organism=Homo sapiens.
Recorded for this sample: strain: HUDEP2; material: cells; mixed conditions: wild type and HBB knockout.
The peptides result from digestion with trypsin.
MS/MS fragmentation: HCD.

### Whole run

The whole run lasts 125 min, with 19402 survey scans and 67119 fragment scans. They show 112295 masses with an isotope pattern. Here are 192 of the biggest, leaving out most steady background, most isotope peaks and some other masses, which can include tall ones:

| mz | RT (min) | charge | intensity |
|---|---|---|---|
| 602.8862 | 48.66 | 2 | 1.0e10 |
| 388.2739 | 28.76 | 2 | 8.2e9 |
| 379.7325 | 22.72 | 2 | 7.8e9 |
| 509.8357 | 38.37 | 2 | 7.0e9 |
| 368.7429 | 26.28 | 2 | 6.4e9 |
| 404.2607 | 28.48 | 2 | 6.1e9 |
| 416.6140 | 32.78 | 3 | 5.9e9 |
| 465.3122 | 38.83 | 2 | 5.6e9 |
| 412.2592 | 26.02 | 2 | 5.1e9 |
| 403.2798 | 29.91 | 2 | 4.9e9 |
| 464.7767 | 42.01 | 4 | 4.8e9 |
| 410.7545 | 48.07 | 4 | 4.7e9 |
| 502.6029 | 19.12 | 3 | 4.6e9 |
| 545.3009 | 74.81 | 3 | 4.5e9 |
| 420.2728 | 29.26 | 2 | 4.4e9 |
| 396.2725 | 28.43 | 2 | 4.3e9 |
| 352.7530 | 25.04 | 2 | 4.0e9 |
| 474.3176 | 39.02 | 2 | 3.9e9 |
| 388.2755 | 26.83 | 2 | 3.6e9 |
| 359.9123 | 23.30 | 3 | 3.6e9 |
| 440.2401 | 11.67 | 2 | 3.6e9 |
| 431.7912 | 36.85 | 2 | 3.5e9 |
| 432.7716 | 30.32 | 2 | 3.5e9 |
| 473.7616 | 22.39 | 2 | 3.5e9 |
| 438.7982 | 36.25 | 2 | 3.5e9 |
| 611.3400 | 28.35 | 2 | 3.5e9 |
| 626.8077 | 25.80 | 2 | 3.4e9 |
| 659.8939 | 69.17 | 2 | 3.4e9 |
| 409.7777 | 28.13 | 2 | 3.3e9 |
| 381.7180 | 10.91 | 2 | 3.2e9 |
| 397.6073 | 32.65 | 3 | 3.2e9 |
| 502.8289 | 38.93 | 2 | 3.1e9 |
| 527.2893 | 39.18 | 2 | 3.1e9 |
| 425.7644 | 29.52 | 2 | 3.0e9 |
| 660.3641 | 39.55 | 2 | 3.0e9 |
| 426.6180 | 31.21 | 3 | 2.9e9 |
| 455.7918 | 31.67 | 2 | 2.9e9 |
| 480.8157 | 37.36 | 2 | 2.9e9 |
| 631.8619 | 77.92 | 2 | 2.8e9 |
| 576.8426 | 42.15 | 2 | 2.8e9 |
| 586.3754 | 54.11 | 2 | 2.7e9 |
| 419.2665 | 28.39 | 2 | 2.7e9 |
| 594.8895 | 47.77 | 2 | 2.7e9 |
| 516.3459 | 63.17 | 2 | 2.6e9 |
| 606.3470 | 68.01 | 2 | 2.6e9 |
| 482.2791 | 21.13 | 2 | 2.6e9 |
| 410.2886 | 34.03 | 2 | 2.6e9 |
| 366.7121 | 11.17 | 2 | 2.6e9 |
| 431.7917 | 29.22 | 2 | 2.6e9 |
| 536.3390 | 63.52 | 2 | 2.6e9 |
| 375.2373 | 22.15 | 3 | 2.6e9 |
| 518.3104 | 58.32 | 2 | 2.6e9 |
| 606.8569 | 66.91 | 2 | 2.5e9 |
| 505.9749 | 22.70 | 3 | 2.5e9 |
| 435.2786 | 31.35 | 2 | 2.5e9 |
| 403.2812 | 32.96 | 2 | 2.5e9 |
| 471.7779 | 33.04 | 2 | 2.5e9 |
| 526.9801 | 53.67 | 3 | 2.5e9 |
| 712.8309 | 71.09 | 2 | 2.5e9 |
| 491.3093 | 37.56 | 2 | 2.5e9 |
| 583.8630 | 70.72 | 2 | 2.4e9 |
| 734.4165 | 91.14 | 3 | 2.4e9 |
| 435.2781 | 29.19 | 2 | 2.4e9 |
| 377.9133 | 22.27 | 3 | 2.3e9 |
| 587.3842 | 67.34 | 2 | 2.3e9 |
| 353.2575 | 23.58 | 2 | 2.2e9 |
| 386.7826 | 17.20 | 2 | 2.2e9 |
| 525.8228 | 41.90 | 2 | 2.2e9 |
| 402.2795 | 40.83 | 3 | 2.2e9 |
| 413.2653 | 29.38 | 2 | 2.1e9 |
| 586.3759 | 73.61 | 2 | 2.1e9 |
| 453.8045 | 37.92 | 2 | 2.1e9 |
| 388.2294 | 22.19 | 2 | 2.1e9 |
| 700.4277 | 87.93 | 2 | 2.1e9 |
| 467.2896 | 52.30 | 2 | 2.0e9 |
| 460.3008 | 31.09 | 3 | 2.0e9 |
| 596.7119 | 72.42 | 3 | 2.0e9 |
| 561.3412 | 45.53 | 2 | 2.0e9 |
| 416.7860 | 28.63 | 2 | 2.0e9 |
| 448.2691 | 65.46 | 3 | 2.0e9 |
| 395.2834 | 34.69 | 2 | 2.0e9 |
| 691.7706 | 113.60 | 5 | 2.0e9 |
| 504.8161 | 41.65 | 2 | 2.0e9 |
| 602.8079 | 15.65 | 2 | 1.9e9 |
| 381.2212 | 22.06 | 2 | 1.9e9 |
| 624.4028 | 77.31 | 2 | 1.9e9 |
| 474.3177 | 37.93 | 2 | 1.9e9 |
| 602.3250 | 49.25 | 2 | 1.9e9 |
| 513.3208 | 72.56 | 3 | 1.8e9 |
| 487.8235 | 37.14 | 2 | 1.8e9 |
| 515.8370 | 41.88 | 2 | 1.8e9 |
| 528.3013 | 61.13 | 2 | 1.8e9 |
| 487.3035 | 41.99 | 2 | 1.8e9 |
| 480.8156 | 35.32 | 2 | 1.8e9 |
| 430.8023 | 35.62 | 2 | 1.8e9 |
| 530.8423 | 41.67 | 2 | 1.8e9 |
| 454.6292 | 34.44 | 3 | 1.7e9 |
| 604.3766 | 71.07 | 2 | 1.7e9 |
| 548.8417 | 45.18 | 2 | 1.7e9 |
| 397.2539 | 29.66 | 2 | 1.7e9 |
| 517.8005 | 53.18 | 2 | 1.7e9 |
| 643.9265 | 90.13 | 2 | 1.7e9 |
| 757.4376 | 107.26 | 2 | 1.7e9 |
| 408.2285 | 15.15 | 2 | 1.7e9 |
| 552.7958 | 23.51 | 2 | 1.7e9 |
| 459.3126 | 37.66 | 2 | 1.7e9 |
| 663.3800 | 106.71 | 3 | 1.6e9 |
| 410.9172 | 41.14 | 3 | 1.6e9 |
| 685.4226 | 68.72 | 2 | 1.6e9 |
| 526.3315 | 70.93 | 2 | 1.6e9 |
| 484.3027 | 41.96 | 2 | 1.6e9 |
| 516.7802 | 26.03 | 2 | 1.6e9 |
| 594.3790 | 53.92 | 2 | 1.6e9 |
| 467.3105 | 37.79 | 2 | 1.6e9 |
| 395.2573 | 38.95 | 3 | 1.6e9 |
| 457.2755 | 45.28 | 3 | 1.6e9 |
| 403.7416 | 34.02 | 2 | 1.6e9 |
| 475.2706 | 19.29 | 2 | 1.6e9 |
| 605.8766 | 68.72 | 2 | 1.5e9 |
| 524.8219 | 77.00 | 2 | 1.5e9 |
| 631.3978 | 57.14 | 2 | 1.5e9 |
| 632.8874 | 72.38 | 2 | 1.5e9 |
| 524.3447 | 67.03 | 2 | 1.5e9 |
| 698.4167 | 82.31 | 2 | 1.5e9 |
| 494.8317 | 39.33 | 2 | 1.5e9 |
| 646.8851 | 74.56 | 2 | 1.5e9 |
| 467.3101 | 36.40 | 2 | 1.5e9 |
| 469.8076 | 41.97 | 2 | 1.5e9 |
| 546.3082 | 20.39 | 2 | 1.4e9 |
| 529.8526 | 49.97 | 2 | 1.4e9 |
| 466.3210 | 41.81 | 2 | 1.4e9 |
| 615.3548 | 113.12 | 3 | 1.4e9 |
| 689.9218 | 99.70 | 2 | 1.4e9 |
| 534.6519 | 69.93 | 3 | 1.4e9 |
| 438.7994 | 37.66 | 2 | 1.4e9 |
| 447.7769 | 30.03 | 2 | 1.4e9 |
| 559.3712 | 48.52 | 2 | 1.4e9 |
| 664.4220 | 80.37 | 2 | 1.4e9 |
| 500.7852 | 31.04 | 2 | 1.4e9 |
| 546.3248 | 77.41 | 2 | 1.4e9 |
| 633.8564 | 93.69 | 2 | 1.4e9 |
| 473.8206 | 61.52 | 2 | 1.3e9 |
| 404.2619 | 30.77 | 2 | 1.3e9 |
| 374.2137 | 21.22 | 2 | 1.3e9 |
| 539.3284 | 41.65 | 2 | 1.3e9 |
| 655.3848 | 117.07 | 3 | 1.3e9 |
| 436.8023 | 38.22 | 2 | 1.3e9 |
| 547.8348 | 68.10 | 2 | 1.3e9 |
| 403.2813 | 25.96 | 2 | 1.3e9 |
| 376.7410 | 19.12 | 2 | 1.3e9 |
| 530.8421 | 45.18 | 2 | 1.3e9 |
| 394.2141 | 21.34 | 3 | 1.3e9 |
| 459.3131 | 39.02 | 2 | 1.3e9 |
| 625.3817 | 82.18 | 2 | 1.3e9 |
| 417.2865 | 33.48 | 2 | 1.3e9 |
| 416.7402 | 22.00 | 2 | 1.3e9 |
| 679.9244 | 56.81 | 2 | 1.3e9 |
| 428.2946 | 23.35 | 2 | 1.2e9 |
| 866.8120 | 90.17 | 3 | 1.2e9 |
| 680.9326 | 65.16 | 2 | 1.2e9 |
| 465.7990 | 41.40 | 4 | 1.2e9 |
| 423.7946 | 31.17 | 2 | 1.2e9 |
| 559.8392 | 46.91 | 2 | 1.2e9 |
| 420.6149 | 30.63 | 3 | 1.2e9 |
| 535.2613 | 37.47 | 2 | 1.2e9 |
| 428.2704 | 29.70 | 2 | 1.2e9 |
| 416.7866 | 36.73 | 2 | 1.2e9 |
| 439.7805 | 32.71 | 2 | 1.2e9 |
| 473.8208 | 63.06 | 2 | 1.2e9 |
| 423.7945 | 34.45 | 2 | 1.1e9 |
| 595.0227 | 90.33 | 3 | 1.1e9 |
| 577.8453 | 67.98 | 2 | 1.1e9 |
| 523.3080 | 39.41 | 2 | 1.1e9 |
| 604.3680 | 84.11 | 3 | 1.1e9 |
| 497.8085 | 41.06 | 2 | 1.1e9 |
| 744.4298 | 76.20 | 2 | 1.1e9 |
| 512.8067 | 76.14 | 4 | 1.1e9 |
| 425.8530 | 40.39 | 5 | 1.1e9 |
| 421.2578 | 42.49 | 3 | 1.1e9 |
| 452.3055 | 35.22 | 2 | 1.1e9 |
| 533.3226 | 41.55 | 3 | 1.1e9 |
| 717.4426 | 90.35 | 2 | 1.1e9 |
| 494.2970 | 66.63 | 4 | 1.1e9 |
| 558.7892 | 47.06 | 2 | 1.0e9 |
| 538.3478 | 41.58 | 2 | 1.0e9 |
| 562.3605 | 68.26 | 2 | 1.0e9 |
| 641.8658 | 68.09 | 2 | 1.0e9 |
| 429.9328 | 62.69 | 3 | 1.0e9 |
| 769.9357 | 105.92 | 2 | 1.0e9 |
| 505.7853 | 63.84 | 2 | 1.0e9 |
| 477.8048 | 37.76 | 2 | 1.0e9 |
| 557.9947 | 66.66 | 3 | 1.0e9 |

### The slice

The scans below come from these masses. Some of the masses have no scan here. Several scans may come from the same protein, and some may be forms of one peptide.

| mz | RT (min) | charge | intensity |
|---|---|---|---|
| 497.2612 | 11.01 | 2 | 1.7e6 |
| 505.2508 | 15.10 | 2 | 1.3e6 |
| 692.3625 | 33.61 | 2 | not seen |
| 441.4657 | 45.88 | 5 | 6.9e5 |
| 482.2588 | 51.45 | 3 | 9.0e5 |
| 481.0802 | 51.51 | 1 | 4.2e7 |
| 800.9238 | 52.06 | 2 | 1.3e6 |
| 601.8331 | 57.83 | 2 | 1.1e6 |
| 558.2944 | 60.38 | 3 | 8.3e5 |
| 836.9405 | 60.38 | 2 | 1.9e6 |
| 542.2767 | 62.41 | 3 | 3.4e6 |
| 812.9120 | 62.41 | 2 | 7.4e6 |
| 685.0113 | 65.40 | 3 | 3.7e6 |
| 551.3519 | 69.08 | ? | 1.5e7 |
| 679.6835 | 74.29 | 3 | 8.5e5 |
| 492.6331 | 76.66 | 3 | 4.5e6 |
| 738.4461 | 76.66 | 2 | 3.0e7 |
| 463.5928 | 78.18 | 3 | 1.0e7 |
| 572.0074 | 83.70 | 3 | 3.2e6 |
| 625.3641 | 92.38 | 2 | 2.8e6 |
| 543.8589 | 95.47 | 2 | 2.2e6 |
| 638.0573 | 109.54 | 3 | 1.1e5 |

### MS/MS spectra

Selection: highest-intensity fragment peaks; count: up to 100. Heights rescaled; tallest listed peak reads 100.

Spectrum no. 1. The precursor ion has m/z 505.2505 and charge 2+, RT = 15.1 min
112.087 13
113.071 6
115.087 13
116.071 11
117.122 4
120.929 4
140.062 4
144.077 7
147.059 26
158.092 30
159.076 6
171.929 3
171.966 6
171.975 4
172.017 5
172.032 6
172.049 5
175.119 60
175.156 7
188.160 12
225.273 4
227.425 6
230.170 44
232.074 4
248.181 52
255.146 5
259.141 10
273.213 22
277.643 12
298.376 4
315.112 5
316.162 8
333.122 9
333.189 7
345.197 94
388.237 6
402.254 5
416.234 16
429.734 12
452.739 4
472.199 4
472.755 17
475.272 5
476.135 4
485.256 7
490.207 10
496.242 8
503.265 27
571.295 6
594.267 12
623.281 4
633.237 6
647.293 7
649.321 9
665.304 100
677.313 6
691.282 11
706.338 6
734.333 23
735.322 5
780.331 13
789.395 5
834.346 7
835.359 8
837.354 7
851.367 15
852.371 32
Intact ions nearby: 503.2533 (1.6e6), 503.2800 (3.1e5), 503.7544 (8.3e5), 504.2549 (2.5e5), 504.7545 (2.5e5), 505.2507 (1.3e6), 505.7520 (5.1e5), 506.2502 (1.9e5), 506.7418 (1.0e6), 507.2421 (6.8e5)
Proposed sequence: (tmt)-DAM(ox)GNTR (0.80); else (tmt)-DAM(ox)NGTR (0.10)
The order of two neighbouring residues is in doubt.
Annotated peaks, assuming the first: 112.087 (imm R-NH3), 158.092 (y(1)-NH3), 175.119 (y(1)), 230.170 (intact tag), 259.141 (y(2)-NH3), 345.197 (b(1)), 388.237 (a(2)), 416.234 (b(2)), 496.242 (precursor-H2O++), 594.267 (y(5)), 647.293 (y(6)-H2O), 665.304 (y(6)), 706.338 (a(5)), 734.333 (b(5))

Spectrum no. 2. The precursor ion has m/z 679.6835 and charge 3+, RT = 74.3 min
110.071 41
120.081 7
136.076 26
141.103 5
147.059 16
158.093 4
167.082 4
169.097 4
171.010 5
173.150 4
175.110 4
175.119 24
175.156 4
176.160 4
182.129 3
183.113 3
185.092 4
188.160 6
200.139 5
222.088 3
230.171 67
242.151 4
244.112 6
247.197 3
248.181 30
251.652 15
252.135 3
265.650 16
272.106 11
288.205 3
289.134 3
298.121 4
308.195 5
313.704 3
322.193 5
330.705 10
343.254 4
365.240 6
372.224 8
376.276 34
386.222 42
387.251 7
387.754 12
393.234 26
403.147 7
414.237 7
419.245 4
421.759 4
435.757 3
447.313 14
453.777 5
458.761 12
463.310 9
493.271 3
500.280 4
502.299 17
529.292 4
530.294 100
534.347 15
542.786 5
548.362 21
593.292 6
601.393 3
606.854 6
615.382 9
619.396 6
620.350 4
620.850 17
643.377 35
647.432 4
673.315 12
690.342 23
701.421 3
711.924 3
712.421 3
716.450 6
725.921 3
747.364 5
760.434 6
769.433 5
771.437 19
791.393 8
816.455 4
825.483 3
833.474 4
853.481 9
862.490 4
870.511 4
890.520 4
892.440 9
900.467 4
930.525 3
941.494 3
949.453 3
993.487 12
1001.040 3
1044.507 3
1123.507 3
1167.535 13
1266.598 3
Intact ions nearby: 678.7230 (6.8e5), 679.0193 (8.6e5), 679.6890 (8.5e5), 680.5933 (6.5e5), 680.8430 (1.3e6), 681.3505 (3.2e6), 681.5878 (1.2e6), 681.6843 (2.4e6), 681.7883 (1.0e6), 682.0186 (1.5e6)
Proposed sequence: [+229.1629]-YHIQVC[+71.0371]TTTPC[+71.0371]MLR (0.90)
Annotated peaks: 110.071 (imm H), 136.076 (imm Y), 158.093 (y(1)-NH3), 175.119 (y(1)), 230.171 (intact tag), 242.151 (int. IQ), 244.112 (int. PC[+71.0371]-CO), 265.650 (b(2)++), 272.106 (int. PC[+71.0371]), 288.205 (y(2)), 322.193 (b(3)++), 365.240 (a(1)), 386.222 (b(4)++), 393.234 (b(1)), 403.147 (int. PC[+71.0371]M), 419.245 (y(3)), 435.757 (b(5)++), 502.299 (a(2)), 530.294 (b(2)), 593.292 (y(4)), 615.382 (a(3)), 643.377 (b(3)), 673.315 (y(5)-NH3), 690.342 (y(5)), 771.437 (b(4)), 791.393 (y(6)), 853.481 (b(5)-NH3), 870.511 (b(5)), 892.440 (y(7)), 993.487 (y(8)), 1167.535 (y(9)), 1266.598 (y(10))

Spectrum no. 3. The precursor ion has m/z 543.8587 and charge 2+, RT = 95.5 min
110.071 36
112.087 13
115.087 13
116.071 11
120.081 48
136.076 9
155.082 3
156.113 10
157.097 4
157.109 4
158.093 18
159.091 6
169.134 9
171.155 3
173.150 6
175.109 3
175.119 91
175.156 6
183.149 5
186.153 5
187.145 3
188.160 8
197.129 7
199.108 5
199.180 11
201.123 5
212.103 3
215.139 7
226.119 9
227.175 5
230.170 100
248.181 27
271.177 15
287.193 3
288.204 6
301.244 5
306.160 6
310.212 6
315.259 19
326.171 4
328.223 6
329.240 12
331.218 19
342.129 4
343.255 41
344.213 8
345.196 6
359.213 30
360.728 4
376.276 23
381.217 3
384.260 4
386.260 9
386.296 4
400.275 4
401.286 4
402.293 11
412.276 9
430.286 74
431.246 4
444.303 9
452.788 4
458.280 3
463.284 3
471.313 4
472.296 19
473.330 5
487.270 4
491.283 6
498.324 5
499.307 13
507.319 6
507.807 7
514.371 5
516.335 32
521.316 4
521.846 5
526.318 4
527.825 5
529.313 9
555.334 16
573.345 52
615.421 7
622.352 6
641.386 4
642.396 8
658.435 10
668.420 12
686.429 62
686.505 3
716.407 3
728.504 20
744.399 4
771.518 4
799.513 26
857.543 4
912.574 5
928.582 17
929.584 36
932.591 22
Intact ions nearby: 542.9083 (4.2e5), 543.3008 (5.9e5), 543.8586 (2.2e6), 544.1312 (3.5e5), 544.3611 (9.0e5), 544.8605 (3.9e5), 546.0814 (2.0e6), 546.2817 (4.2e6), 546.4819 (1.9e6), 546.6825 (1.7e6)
Proposed sequence: (tmt)-EITLLLR (0.45); else (tmt)-ELTLLLR (0.45)
The sequence fits with Ile and with Leu.
Annotated peaks, assuming the first: 112.087 (imm R-NH3), 157.109 (y(1)-H2O), 158.093 (y(1)-NH3), 175.119 (y(1)), 230.170 (intact tag), 271.177 (y(2)-NH3), 288.204 (y(2)), 310.212 (int. ITL-H2O), 328.223 (int. ITL), 331.218 (a(1)), 359.213 (b(1)), 384.260 (y(3)-NH3), 401.286 (y(3)), 444.303 (a(2)), 472.296 (b(2)), 514.371 (y(4)), 555.334 (b(3)-H2O), 573.345 (b(3)), 615.421 (y(5)), 658.435 (a(4)), 668.420 (b(4)-H2O), 686.429 (b(4)), 728.504 (y(6)), 771.518 (a(5)), 799.513 (b(5))

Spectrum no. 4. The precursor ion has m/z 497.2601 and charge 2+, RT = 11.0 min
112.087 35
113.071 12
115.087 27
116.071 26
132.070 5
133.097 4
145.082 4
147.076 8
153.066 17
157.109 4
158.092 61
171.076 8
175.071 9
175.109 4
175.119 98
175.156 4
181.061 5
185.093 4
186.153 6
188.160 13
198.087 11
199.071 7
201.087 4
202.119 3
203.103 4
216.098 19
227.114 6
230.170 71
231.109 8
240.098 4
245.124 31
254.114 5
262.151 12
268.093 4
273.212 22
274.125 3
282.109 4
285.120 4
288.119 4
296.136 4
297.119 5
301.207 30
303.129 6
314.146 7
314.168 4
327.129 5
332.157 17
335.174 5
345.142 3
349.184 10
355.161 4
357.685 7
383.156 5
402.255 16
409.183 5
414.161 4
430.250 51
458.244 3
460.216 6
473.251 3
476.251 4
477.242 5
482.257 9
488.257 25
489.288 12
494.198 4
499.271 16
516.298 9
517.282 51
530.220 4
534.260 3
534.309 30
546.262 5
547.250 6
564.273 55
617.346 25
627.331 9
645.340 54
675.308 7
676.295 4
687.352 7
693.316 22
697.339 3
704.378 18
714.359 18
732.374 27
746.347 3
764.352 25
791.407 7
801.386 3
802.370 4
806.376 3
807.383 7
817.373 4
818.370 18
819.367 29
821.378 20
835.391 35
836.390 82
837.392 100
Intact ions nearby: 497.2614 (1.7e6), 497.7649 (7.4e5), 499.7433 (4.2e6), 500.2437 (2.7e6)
Proposed sequence: (tmt)-AESQSSR (0.99)
Annotated peaks: 112.087 (imm R-NH3), 147.076 (int. SS-CO), 157.109 (y(1)-H2O), 158.092 (y(1)-NH3), 175.071 (int. SS), 175.119 (y(1)), 198.087 (int. SQ-H2O), 216.098 (int. SQ), 230.170 (intact tag), 245.124 (y(2)-NH3), 262.151 (y(2)), 273.212 (a(1)), 274.125 (y(5)-NH3++), 285.120 (int. SQS-H2O), 301.207 (b(1)), 303.129 (int. SQS), 327.129 (int. ESQ-H2O), 332.157 (y(3)-NH3), 345.142 (int. ESQ), 349.184 (y(3)), 402.255 (a(2)), 430.250 (b(2)), 460.216 (y(4)-NH3), 477.242 (y(4)), 488.257 (precursor-H2O++), 489.288 (a(3)), 499.271 (b(3)-H2O), 517.282 (b(3)), 546.262 (y(5)-H2O), 547.250 (y(5)-NH3), 564.273 (y(5)), 617.346 (a(4)), 627.331 (b(4)-H2O), 645.340 (b(4)), 675.308 (y(6)-H2O), 676.295 (y(6)-NH3), 693.316 (y(6)), 704.378 (a(5)), 714.359 (b(5)-H2O), 732.374 (b(5)), 801.386 (b(6)-H2O)

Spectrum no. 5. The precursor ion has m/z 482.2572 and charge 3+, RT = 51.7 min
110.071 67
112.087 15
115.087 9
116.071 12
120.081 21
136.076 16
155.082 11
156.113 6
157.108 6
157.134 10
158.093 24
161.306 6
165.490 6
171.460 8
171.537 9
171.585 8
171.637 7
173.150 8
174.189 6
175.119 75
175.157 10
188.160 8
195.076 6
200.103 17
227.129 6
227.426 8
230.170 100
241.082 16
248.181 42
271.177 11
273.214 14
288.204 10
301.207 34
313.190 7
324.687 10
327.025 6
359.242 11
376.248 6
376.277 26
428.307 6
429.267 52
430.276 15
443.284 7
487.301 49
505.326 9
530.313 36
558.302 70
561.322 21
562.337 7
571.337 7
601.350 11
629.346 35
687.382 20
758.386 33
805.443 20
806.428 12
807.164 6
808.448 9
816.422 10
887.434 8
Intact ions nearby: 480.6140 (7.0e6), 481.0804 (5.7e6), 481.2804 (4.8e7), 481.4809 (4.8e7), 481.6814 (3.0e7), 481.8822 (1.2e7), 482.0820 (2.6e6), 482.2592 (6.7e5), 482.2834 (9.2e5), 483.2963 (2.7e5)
Proposed sequence: (tmt)-AQEAEEAGAALR (0.99)
Annotated peaks: 112.087 (imm R-NH3), 157.108 (y(1)-H2O), 158.093 (y(1)-NH3), 175.119 (y(1)), 200.103 (int. AGA), 230.170 (intact tag), 271.177 (y(2)-NH3), 273.214 (a(1)), 288.204 (y(2)), 301.207 (b(1)), 313.190 (int. GAAL), 359.242 (y(3)), 429.267 (b(2)), 430.276 (y(4)), 487.301 (y(5)), 530.313 (a(3)), 558.302 (b(3)), 601.350 (a(4)), 629.346 (b(4)), 687.382 (y(7)), 758.386 (b(5)), 816.422 (y(8)), 887.434 (b(6))

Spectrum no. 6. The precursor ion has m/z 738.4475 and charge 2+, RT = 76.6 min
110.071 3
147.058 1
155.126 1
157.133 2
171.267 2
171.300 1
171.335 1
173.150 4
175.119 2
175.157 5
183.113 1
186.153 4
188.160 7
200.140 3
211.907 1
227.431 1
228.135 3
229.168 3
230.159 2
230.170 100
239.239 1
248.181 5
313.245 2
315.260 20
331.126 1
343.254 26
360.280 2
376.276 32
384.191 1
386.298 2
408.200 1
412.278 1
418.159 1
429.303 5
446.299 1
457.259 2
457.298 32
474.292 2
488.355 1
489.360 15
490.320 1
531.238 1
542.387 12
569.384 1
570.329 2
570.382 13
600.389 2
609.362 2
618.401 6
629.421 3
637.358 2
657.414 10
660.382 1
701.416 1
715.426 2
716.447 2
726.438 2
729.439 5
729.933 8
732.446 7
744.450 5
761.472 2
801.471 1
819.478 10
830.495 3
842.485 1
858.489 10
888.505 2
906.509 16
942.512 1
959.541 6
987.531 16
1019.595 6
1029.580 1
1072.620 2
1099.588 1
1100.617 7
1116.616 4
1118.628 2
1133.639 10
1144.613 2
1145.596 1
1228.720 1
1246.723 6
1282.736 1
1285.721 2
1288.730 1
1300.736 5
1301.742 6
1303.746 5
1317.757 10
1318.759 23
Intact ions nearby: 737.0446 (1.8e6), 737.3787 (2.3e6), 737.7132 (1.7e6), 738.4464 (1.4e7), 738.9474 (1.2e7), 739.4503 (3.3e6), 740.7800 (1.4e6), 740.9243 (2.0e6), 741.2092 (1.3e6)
Proposed sequence: (tmt)-LNLSSNELK(tmt) (0.99)
Annotated peaks: 200.140 (int. NL-CO), 228.135 (int. NL), 230.170 (intact tag), 315.260 (a(1)), 331.126 (int. SNE), 343.254 (b(1)), 376.276 (y(1)), 418.159 (int. SSNE), 429.303 (a(2)), 457.298 (b(2)), 489.360 (y(2)), 542.387 (a(3)), 570.382 (b(3)), 600.389 (y(3)-H2O), 618.401 (y(3)), 629.421 (a(4)), 657.414 (b(4)), 715.426 (y(4)-NH3), 716.447 (a(5)), 726.438 (b(5)-H2O), 729.439 (precursor-H2O++), 729.933 (precursor-NH3++), 732.446 (y(4)), 744.450 (b(5)), 801.471 (y(5)-H2O), 819.478 (y(5)), 830.495 (a(6)), 858.489 (b(6)), 888.505 (y(6)-H2O), 906.509 (y(6)), 959.541 (a(7)), 987.531 (b(7)), 1019.595 (y(7)), 1072.620 (a(8)), 1100.617 (b(8)), 1116.616 (y(8)-NH3), 1133.639 (y(8))

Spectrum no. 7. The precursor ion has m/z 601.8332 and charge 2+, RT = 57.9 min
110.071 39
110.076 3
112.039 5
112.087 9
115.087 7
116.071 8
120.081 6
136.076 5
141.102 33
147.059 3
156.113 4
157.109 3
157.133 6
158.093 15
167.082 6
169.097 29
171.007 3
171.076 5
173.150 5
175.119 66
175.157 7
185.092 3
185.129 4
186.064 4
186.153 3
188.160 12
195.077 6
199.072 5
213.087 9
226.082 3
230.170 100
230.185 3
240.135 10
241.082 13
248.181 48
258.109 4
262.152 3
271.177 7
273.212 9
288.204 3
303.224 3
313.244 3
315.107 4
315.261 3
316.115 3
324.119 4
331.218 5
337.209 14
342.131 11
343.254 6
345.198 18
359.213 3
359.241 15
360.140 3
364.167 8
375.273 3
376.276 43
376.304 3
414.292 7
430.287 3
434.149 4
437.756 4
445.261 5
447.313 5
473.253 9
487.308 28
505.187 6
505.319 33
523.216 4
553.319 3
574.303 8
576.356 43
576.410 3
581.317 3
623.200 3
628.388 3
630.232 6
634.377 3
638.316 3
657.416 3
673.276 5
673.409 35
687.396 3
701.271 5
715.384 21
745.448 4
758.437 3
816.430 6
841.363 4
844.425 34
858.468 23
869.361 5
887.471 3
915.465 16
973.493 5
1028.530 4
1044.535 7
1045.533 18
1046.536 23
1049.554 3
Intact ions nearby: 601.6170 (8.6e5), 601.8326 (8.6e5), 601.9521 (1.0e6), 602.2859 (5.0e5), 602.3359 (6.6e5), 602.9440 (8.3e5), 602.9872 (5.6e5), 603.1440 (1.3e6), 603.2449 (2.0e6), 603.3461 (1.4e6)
Proposed sequence: (tmt)-DQELEALR (0.75)
Annotated peaks: 112.087 (imm R-NH3), 157.109 (y(1)-H2O), 158.093 (y(1)-NH3), 175.119 (y(1)), 230.170 (intact tag), 271.177 (y(2)-NH3), 288.204 (y(2)), 345.198 (b(1)), 359.241 (y(3)), 445.261 (a(2)), 473.253 (b(2)), 574.303 (a(3)), 715.384 (b(4)), 816.430 (a(5)), 844.425 (b(5)), 858.468 (y(7)), 887.471 (a(6)), 915.465 (b(6))

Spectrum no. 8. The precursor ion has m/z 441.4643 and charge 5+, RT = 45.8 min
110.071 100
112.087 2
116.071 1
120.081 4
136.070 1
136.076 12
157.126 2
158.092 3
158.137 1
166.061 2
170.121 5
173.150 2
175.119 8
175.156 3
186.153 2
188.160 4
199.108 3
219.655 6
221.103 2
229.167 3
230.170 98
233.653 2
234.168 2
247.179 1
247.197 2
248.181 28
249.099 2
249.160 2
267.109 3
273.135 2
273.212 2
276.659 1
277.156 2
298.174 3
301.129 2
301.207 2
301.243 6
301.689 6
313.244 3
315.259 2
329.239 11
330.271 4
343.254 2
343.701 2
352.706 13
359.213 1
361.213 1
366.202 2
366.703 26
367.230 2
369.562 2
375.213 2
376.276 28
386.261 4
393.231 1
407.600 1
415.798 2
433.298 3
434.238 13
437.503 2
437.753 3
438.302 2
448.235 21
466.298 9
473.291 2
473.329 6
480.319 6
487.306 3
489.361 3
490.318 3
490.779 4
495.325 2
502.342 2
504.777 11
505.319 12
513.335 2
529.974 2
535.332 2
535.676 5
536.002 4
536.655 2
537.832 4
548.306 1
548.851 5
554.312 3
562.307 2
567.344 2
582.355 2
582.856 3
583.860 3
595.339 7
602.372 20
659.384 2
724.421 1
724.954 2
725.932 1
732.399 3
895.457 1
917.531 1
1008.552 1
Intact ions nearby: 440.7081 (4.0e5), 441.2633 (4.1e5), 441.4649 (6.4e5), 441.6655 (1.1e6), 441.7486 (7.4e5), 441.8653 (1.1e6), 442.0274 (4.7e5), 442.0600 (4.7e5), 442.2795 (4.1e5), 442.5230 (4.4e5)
Proposed sequence: (tmt)-VHEHYLVHK(tmt)PEK(tmt) (0.99)
Annotated peaks: 110.071 (imm H), 136.076 (imm Y), 230.170 (intact tag), 233.653 (b(2)++), 249.099 (int. HE-H2O), 249.160 (int. YL-CO), 267.109 (int. HE), 273.135 (int. HY-CO), 277.156 (int. YL), 298.174 (b(3)++), 301.129 (int. HY), 301.243 (a(1)), 301.689 (y(3)++), 329.239 (b(1)), 366.703 (b(4)++), 376.276 (y(1)), 438.302 (a(2)), 448.235 (b(5)++), 466.298 (b(2)), 480.319 (y(4)++), 487.306 (y(2)-H2O), 495.325 (int. HK(tmt)), 504.777 (b(6)++), 505.319 (y(2)), 548.851 (y(5)++), 554.312 (b(7)++), 567.344 (a(3)), 595.339 (b(3)), 602.372 (y(3)), 732.399 (b(4)), 895.457 (b(5)), 1008.552 (b(6))

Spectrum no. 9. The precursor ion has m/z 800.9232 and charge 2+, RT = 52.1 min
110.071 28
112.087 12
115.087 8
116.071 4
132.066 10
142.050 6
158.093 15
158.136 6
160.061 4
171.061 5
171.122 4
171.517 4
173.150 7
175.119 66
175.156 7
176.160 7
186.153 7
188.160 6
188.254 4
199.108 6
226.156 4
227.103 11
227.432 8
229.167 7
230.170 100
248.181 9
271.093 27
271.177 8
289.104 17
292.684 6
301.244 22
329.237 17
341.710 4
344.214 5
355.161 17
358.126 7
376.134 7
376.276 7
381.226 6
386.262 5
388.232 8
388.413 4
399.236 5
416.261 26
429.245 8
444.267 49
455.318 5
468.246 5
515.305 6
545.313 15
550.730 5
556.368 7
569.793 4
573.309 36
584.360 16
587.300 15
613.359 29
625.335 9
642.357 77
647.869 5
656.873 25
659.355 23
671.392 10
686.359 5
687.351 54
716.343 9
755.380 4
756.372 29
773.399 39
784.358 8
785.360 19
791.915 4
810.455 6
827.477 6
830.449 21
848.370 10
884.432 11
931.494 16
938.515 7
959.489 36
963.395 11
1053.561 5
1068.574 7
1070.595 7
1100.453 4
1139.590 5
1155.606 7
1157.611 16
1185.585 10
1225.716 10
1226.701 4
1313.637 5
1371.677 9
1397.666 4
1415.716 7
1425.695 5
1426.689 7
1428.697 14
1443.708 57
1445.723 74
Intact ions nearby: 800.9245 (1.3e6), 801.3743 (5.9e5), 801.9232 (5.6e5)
Proposed sequence: unidentified

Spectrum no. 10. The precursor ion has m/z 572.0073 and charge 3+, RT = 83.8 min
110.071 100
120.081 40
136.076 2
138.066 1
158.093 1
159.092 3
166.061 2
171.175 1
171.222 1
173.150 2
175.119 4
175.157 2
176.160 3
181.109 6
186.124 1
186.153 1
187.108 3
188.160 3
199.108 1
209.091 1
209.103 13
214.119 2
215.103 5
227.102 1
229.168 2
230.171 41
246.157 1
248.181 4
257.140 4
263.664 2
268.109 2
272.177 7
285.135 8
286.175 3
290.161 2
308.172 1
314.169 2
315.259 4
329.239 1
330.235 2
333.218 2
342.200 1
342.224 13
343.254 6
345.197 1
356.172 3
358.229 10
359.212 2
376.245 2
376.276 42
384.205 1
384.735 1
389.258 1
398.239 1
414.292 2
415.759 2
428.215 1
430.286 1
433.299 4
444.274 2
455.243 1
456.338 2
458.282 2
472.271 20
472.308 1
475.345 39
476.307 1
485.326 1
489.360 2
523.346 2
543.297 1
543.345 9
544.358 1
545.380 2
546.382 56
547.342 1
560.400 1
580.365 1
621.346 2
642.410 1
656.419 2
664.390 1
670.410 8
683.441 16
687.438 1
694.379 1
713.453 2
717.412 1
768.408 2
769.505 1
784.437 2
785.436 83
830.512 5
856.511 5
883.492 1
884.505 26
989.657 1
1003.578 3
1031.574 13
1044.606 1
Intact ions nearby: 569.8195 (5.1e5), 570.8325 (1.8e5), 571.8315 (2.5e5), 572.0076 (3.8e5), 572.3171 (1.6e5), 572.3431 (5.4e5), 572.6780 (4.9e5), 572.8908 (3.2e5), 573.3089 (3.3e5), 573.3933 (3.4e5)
Proposed sequence: (tmt)-QNVVDVFHAVK(tmt) (0.99)
Annotated peaks: 110.071 (imm H), 120.081 (imm F), 181.109 (int. HA-CO), 186.124 (int. NV-CO), 187.108 (int. VD-CO), 209.103 (int. HA), 214.119 (int. NV), 215.103 (int. VD), 230.171 (intact tag), 257.140 (int. FH-CO), 285.135 (int. FH), 308.172 (int. HAV), 314.169 (int. VVD), 330.235 (a(1)), 342.224 (y(4)++), 356.172 (int. FHA), 358.229 (b(1)), 376.276 (y(1)), 384.205 (int. VFH), 415.759 (y(5)++), 428.215 (int. NVVD), 444.274 (a(2)), 455.243 (b(2)-NH3), 472.271 (b(2)), 475.345 (y(2)), 543.345 (a(3)), 546.382 (y(3)), 642.410 (a(4)), 670.410 (b(4)), 683.441 (y(4)), 768.408 (b(5)-NH3), 785.436 (b(5)), 830.512 (y(5)), 856.511 (a(6)), 884.505 (b(6)), 1003.578 (a(7)), 1031.574 (b(7)), 1044.606 (y(7))

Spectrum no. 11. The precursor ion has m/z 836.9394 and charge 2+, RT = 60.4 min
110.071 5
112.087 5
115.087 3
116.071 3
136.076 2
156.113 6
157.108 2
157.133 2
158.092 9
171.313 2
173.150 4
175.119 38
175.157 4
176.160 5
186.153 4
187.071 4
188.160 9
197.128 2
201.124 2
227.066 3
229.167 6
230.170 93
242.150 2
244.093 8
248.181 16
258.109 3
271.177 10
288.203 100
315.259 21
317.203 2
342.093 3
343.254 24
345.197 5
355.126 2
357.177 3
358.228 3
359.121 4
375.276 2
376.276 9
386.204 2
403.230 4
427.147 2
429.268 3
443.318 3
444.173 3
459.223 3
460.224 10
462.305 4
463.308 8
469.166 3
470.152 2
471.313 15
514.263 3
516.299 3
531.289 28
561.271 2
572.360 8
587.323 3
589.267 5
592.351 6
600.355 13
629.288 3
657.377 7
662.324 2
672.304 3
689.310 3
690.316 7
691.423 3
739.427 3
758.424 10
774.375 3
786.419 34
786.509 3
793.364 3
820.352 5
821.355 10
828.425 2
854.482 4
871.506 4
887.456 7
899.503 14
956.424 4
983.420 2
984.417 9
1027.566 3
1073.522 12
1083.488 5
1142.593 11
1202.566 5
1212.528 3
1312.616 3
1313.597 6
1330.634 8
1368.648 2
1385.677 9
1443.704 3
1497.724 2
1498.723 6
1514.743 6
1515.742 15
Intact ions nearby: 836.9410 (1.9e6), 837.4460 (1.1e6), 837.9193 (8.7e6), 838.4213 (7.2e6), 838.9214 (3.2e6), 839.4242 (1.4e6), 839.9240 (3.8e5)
Proposed sequence: (tmt)-IQEGEIQDQDLR (0.99)
Annotated peaks: 112.087 (imm R-NH3), 157.108 (y(1)-H2O), 158.092 (y(1)-NH3), 175.119 (y(1)), 187.071 (int. EG), 230.170 (intact tag), 242.150 (int. IQ), 244.093 (int. QD), 258.109 (int. QE), 271.177 (y(2)-NH3), 288.203 (y(2)), 315.259 (a(1)), 343.254 (b(1)), 357.177 (int. IQD), 359.121 (int. DQD), 386.204 (y(3)-NH3), 403.230 (y(3)), 443.318 (a(2)), 444.173 (int. QEGE), 471.313 (b(2)), 514.263 (y(4)-NH3), 531.289 (y(4)), 572.360 (a(3)), 600.355 (b(3)), 629.288 (y(5)-NH3), 657.377 (b(4)), 758.424 (a(5)), 774.375 (y(6)), 786.419 (b(5)), 828.425 (precursor-NH3++), 871.506 (a(6)), 887.456 (y(7)), 899.503 (b(6)), 1027.566 (b(7)), 1073.522 (y(9)), 1142.593 (b(8)), 1202.566 (y(10)), 1312.616 (y(11)-H2O), 1313.597 (y(11)-NH3), 1330.634 (y(11)), 1368.648 (b(10)-NH3), 1385.677 (b(10))

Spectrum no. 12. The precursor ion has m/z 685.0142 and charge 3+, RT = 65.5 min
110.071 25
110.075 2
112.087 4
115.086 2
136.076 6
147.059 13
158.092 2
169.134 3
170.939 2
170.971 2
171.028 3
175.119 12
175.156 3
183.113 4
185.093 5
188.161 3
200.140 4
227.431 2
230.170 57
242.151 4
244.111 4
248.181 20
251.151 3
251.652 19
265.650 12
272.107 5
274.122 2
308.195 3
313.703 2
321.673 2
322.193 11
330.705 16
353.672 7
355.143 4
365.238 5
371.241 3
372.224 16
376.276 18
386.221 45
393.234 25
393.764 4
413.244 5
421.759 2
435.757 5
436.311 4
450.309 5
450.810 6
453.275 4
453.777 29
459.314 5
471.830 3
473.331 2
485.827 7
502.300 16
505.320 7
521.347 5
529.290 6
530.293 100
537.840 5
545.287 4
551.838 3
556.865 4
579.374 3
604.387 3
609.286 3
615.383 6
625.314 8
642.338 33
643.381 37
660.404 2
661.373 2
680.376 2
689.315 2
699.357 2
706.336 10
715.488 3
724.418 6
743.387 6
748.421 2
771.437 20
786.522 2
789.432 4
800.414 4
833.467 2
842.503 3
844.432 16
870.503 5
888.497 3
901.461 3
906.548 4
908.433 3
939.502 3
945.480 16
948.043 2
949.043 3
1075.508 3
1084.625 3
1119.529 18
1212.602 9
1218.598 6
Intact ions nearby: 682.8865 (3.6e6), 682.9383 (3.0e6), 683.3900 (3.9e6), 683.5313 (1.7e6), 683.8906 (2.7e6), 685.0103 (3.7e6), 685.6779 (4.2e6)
Relative to scan 2, the neutral mass is about 15.99 Da heavier. Recurring here: scan 2's b(2)++, b(3), b(3)++, b(4), b(4)++, b(5), b(5)++ and y(1). Shifted by that mass: scan 2's y(4) to 609.286, y(5) to 706.336, y(7) to 908.433.
Proposed sequence: [+229.1629]-YHIQVC[+71.0371]TTTPC[+71.0371]M[+15.9949]LR (0.90)
Annotated peaks: 110.071 (imm H), 112.087 (imm R-NH3), 136.076 (imm Y), 158.092 (y(1)-NH3), 175.119 (y(1)), 230.170 (intact tag), 242.151 (int. IQ), 244.111 (int. PC[+71.0371]-CO), 251.151 (int. HI), 265.650 (b(2)++), 272.107 (int. PC[+71.0371]), 274.122 (int. VC[+71.0371]), 321.673 (y(5)-CH4SO++), 322.193 (b(3)++), 353.672 (y(5)++), 365.238 (a(1)), 371.241 (y(3)-CH4SO), 386.221 (b(4)++), 393.234 (b(1)), 435.757 (b(5)++), 502.300 (a(2)), 530.293 (b(2)), 545.287 (y(4)-CH4SO), 609.286 (y(4)), 615.383 (a(3)), 642.338 (y(5)-CH4SO), 643.381 (b(3)), 689.315 (y(5)-NH3), 706.336 (y(5)), 743.387 (y(6)-CH4SO), 771.437 (b(4)), 844.432 (y(7)-CH4SO), 870.503 (b(5)), 908.433 (y(7)), 945.480 (y(8)-CH4SO), 1119.529 (y(9)-CH4SO), 1218.598 (y(10)-CH4SO)

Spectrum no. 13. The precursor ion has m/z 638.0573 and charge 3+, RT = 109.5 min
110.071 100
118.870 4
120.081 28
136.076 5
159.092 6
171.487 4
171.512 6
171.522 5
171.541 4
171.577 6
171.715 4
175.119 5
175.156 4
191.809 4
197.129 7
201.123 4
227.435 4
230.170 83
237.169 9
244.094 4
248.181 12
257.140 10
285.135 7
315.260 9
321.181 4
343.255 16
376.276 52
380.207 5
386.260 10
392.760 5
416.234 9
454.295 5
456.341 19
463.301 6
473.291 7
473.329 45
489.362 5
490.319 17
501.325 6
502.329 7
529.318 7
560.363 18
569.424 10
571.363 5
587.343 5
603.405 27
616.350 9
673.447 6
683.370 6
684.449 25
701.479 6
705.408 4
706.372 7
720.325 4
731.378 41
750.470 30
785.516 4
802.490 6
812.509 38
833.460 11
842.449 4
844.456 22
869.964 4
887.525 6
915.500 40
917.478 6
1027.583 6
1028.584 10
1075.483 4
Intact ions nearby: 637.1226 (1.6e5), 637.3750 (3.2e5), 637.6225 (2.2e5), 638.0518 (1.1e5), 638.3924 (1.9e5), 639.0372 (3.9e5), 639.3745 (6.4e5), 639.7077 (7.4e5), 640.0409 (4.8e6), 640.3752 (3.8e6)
Proposed sequence: (tmt)-LILDQLGGAEISPK(tmt) (0.99)
Annotated peaks: 230.170 (intact tag), 237.169 (y(2)++), 315.260 (a(1)), 343.255 (b(1)), 376.276 (y(1)), 456.341 (b(2)), 473.329 (y(2)), 560.363 (y(3)), 569.424 (b(3)), 673.447 (y(4)), 684.449 (b(4)), 802.490 (y(5)), 812.509 (b(5))
Further peaks fit a co-eluting peptide: (tmt)-DALSDLALHFLNK(tmt) (3+, m/z 639.04): 416.234 (b(2)), 490.319 (y(2)), 529.318 (b(3)), 603.405 (y(3)), 616.350 (b(4)), 731.378 (b(5)), 750.470 (y(4)), 915.500 (b(7)), 1028.584 (b(8))

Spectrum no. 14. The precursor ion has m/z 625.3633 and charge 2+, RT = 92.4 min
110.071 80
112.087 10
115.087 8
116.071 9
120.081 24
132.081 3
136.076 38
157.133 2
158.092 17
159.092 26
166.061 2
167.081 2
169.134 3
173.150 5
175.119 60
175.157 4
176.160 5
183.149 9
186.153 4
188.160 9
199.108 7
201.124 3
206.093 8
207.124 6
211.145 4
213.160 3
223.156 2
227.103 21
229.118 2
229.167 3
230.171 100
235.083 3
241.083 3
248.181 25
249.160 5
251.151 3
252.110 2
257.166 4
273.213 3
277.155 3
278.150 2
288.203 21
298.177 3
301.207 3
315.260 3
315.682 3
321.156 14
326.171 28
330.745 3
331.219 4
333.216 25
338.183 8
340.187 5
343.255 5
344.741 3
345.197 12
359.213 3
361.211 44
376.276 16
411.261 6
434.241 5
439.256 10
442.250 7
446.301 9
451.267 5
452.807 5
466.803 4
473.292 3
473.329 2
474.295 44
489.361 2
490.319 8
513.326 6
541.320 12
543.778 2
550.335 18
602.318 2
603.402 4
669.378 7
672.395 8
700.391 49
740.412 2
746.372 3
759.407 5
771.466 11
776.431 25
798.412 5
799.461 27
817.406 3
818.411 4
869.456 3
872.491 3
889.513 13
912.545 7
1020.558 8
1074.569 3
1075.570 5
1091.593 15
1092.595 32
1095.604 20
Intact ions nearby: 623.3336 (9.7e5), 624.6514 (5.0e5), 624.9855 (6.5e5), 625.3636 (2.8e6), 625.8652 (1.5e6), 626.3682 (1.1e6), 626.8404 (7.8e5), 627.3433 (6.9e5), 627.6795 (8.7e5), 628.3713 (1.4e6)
Proposed sequence: (tmt)-MLPEVLYR (0.99)
Annotated peaks: 112.087 (imm R-NH3), 136.076 (imm Y), 158.092 (y(1)-NH3), 175.119 (y(1)), 230.171 (intact tag), 321.156 (y(2)-NH3), 326.171 (int. PEV), 333.216 (a(1)), 338.183 (y(2)), 340.187 (int. LPE), 361.211 (b(1)), 434.241 (y(3)-NH3), 439.256 (int. LPEV), 446.301 (a(2)), 451.267 (y(3)), 474.295 (b(2)), 550.335 (y(4)), 602.318 (int. PEVLY), 672.395 (a(4)), 700.391 (b(4)), 759.407 (y(6)-NH3), 771.466 (a(5)), 776.431 (y(6)), 799.461 (b(5)), 872.491 (y(7)-NH3), 889.513 (y(7)), 912.545 (b(6))

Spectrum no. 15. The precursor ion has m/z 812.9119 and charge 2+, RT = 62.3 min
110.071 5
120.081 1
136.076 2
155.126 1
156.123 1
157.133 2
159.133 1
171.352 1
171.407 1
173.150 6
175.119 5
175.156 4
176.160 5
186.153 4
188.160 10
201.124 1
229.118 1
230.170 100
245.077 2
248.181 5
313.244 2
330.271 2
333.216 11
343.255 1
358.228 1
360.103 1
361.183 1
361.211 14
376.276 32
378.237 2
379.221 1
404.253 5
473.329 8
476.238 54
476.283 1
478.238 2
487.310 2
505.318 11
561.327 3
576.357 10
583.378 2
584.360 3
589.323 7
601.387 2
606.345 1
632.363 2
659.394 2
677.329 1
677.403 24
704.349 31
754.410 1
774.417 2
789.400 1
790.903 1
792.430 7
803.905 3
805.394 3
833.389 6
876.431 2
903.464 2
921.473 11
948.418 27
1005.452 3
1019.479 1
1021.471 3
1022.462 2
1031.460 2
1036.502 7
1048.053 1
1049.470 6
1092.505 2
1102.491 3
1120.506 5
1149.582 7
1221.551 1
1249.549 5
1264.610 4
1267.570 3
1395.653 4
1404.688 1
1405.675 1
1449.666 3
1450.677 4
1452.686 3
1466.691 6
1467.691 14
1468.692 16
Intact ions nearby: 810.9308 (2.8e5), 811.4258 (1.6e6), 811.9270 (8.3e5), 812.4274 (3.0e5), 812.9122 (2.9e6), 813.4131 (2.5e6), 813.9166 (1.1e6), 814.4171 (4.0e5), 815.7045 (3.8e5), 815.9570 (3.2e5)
Proposed sequence: (tmt)-MDLDEDTAEK(tmt) (0.99)
Annotated peaks: 201.124 (int. DL-CO), 229.118 (int. DL), 230.170 (intact tag), 245.077 (int. DE), 333.216 (a(1)), 360.103 (int. DED), 361.211 (b(1)), 376.276 (y(1)), 476.238 (b(2)), 487.310 (y(2)-H2O), 505.318 (y(2)), 561.327 (a(3)), 576.357 (y(3)), 589.323 (b(3)), 659.394 (y(4)-H2O), 677.403 (y(4)), 704.349 (b(4)), 774.417 (y(5)-H2O), 792.430 (y(5)), 803.905 (precursor-H2O++), 805.394 (a(5)), 833.389 (b(5)), 903.464 (y(6)-H2O), 921.473 (y(6)), 948.418 (b(6)), 1019.479 (y(7)-NH3), 1021.471 (a(7)), 1031.460 (b(7)-H2O), 1036.502 (y(7)), 1049.470 (b(7)), 1092.505 (a(8)), 1102.491 (b(8)-H2O), 1120.506 (b(8)), 1149.582 (y(8)), 1221.551 (a(9)), 1249.549 (b(9)), 1264.610 (y(9))

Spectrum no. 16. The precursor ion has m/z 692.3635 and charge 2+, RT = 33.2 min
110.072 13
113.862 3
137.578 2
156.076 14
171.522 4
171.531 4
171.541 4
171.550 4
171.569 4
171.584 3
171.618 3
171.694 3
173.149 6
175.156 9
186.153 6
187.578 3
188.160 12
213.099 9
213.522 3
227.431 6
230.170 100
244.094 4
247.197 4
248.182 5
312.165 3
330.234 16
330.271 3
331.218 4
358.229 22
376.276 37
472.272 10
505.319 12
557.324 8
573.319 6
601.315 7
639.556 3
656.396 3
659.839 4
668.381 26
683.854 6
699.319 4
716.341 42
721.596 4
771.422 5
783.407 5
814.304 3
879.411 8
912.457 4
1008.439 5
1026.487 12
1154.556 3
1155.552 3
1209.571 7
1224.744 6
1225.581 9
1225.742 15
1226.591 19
Proposed sequence: (tmt)-QNEDYEK(tmt) (0.99)
Annotated peaks: 230.170 (intact tag), 330.234 (a(1)), 358.229 (b(1)), 376.276 (y(1)), 472.272 (b(2)), 505.319 (y(2)), 573.319 (a(3)), 601.315 (b(3)), 668.381 (y(3)), 683.854 (precursor-NH3++), 699.319 (b(4)-NH3), 716.341 (b(4)), 783.407 (y(4)), 879.411 (b(5)), 912.457 (y(5)), 1008.439 (b(6)), 1026.487 (y(6))

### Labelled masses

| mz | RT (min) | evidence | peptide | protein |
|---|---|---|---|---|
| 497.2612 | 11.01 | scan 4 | (tmt)-AESQSSR | CEP250 |
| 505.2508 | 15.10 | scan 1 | (tmt)-DAM(ox)GNTR (uncertain) | PTPRK, if the peptide is right |
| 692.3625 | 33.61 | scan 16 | (tmt)-QNEDYEK(tmt) | CEP250 |
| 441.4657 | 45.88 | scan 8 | (tmt)-VHEHYLVHK(tmt)PEK(tmt) | CRYZL1 |
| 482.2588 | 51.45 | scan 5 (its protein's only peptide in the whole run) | (tmt)-AQEAEEAGAALR | ACAP1 (rests on one peptide) |
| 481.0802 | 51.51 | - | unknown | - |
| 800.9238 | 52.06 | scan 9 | unknown | - |
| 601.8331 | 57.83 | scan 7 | (tmt)-DQELEALR (uncertain) | CEP250, if the peptide is right |
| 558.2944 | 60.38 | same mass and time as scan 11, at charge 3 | (tmt)-IQEGEIQDQDLR | CEP250 |
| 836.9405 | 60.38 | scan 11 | (tmt)-IQEGEIQDQDLR | CEP250 |
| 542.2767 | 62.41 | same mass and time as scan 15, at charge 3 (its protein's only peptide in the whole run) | (tmt)-MDLDEDTAEK(tmt) | HSD17B7 (rests on one peptide) |
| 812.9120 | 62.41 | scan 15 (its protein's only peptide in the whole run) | (tmt)-MDLDEDTAEK(tmt) | HSD17B7 (rests on one peptide) |
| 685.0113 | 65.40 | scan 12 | [+229.1629]-YHIQVC[+71.0371]TTTPC[+71.0371]M[+15.9949]LR | NDUFV2 |
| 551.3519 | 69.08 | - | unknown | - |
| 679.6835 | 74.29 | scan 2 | [+229.1629]-YHIQVC[+71.0371]TTTPC[+71.0371]MLR | NDUFV2 |
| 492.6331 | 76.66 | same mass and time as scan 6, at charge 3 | (tmt)-LNLSSNELK(tmt) | LRRC40 |
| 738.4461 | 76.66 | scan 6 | (tmt)-LNLSSNELK(tmt) | LRRC40 |
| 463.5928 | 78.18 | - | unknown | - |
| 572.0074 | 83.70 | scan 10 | (tmt)-QNVVDVFHAVK(tmt) | PTPRK |
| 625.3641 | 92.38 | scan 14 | (tmt)-MLPEVLYR | LRRC40 |
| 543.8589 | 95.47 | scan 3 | (tmt)-EITLLLR (I or L uncertain) | LYST (or a close relative) |
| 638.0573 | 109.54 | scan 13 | (tmt)-LILDQLGGAEISPK(tmt) | LYST |

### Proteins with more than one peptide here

- Scans 3 and 13: 2 peptides of Lysosomal-trafficking regulator (LYST, Q99698). These scans cover residues 618-631 and 1357-1363 of its 3801 residues. 1 of the peptides could also come from a close relative.
- Scans 4, 11 and 16: 3 peptides of Centrosome-associated protein CEP250 (CEP250, Q9BV73). These scans cover residues 298-304, 1947-1953 and 2021-2032 of its 2442 residues. Scan 7 may belong here too.
- Scans 6 and 14: 2 peptides of Leucine-rich repeat-containing protein 40 (LRRC40, Q9H9A6). These scans cover residues 202-210 and 509-516 of its 602 residues.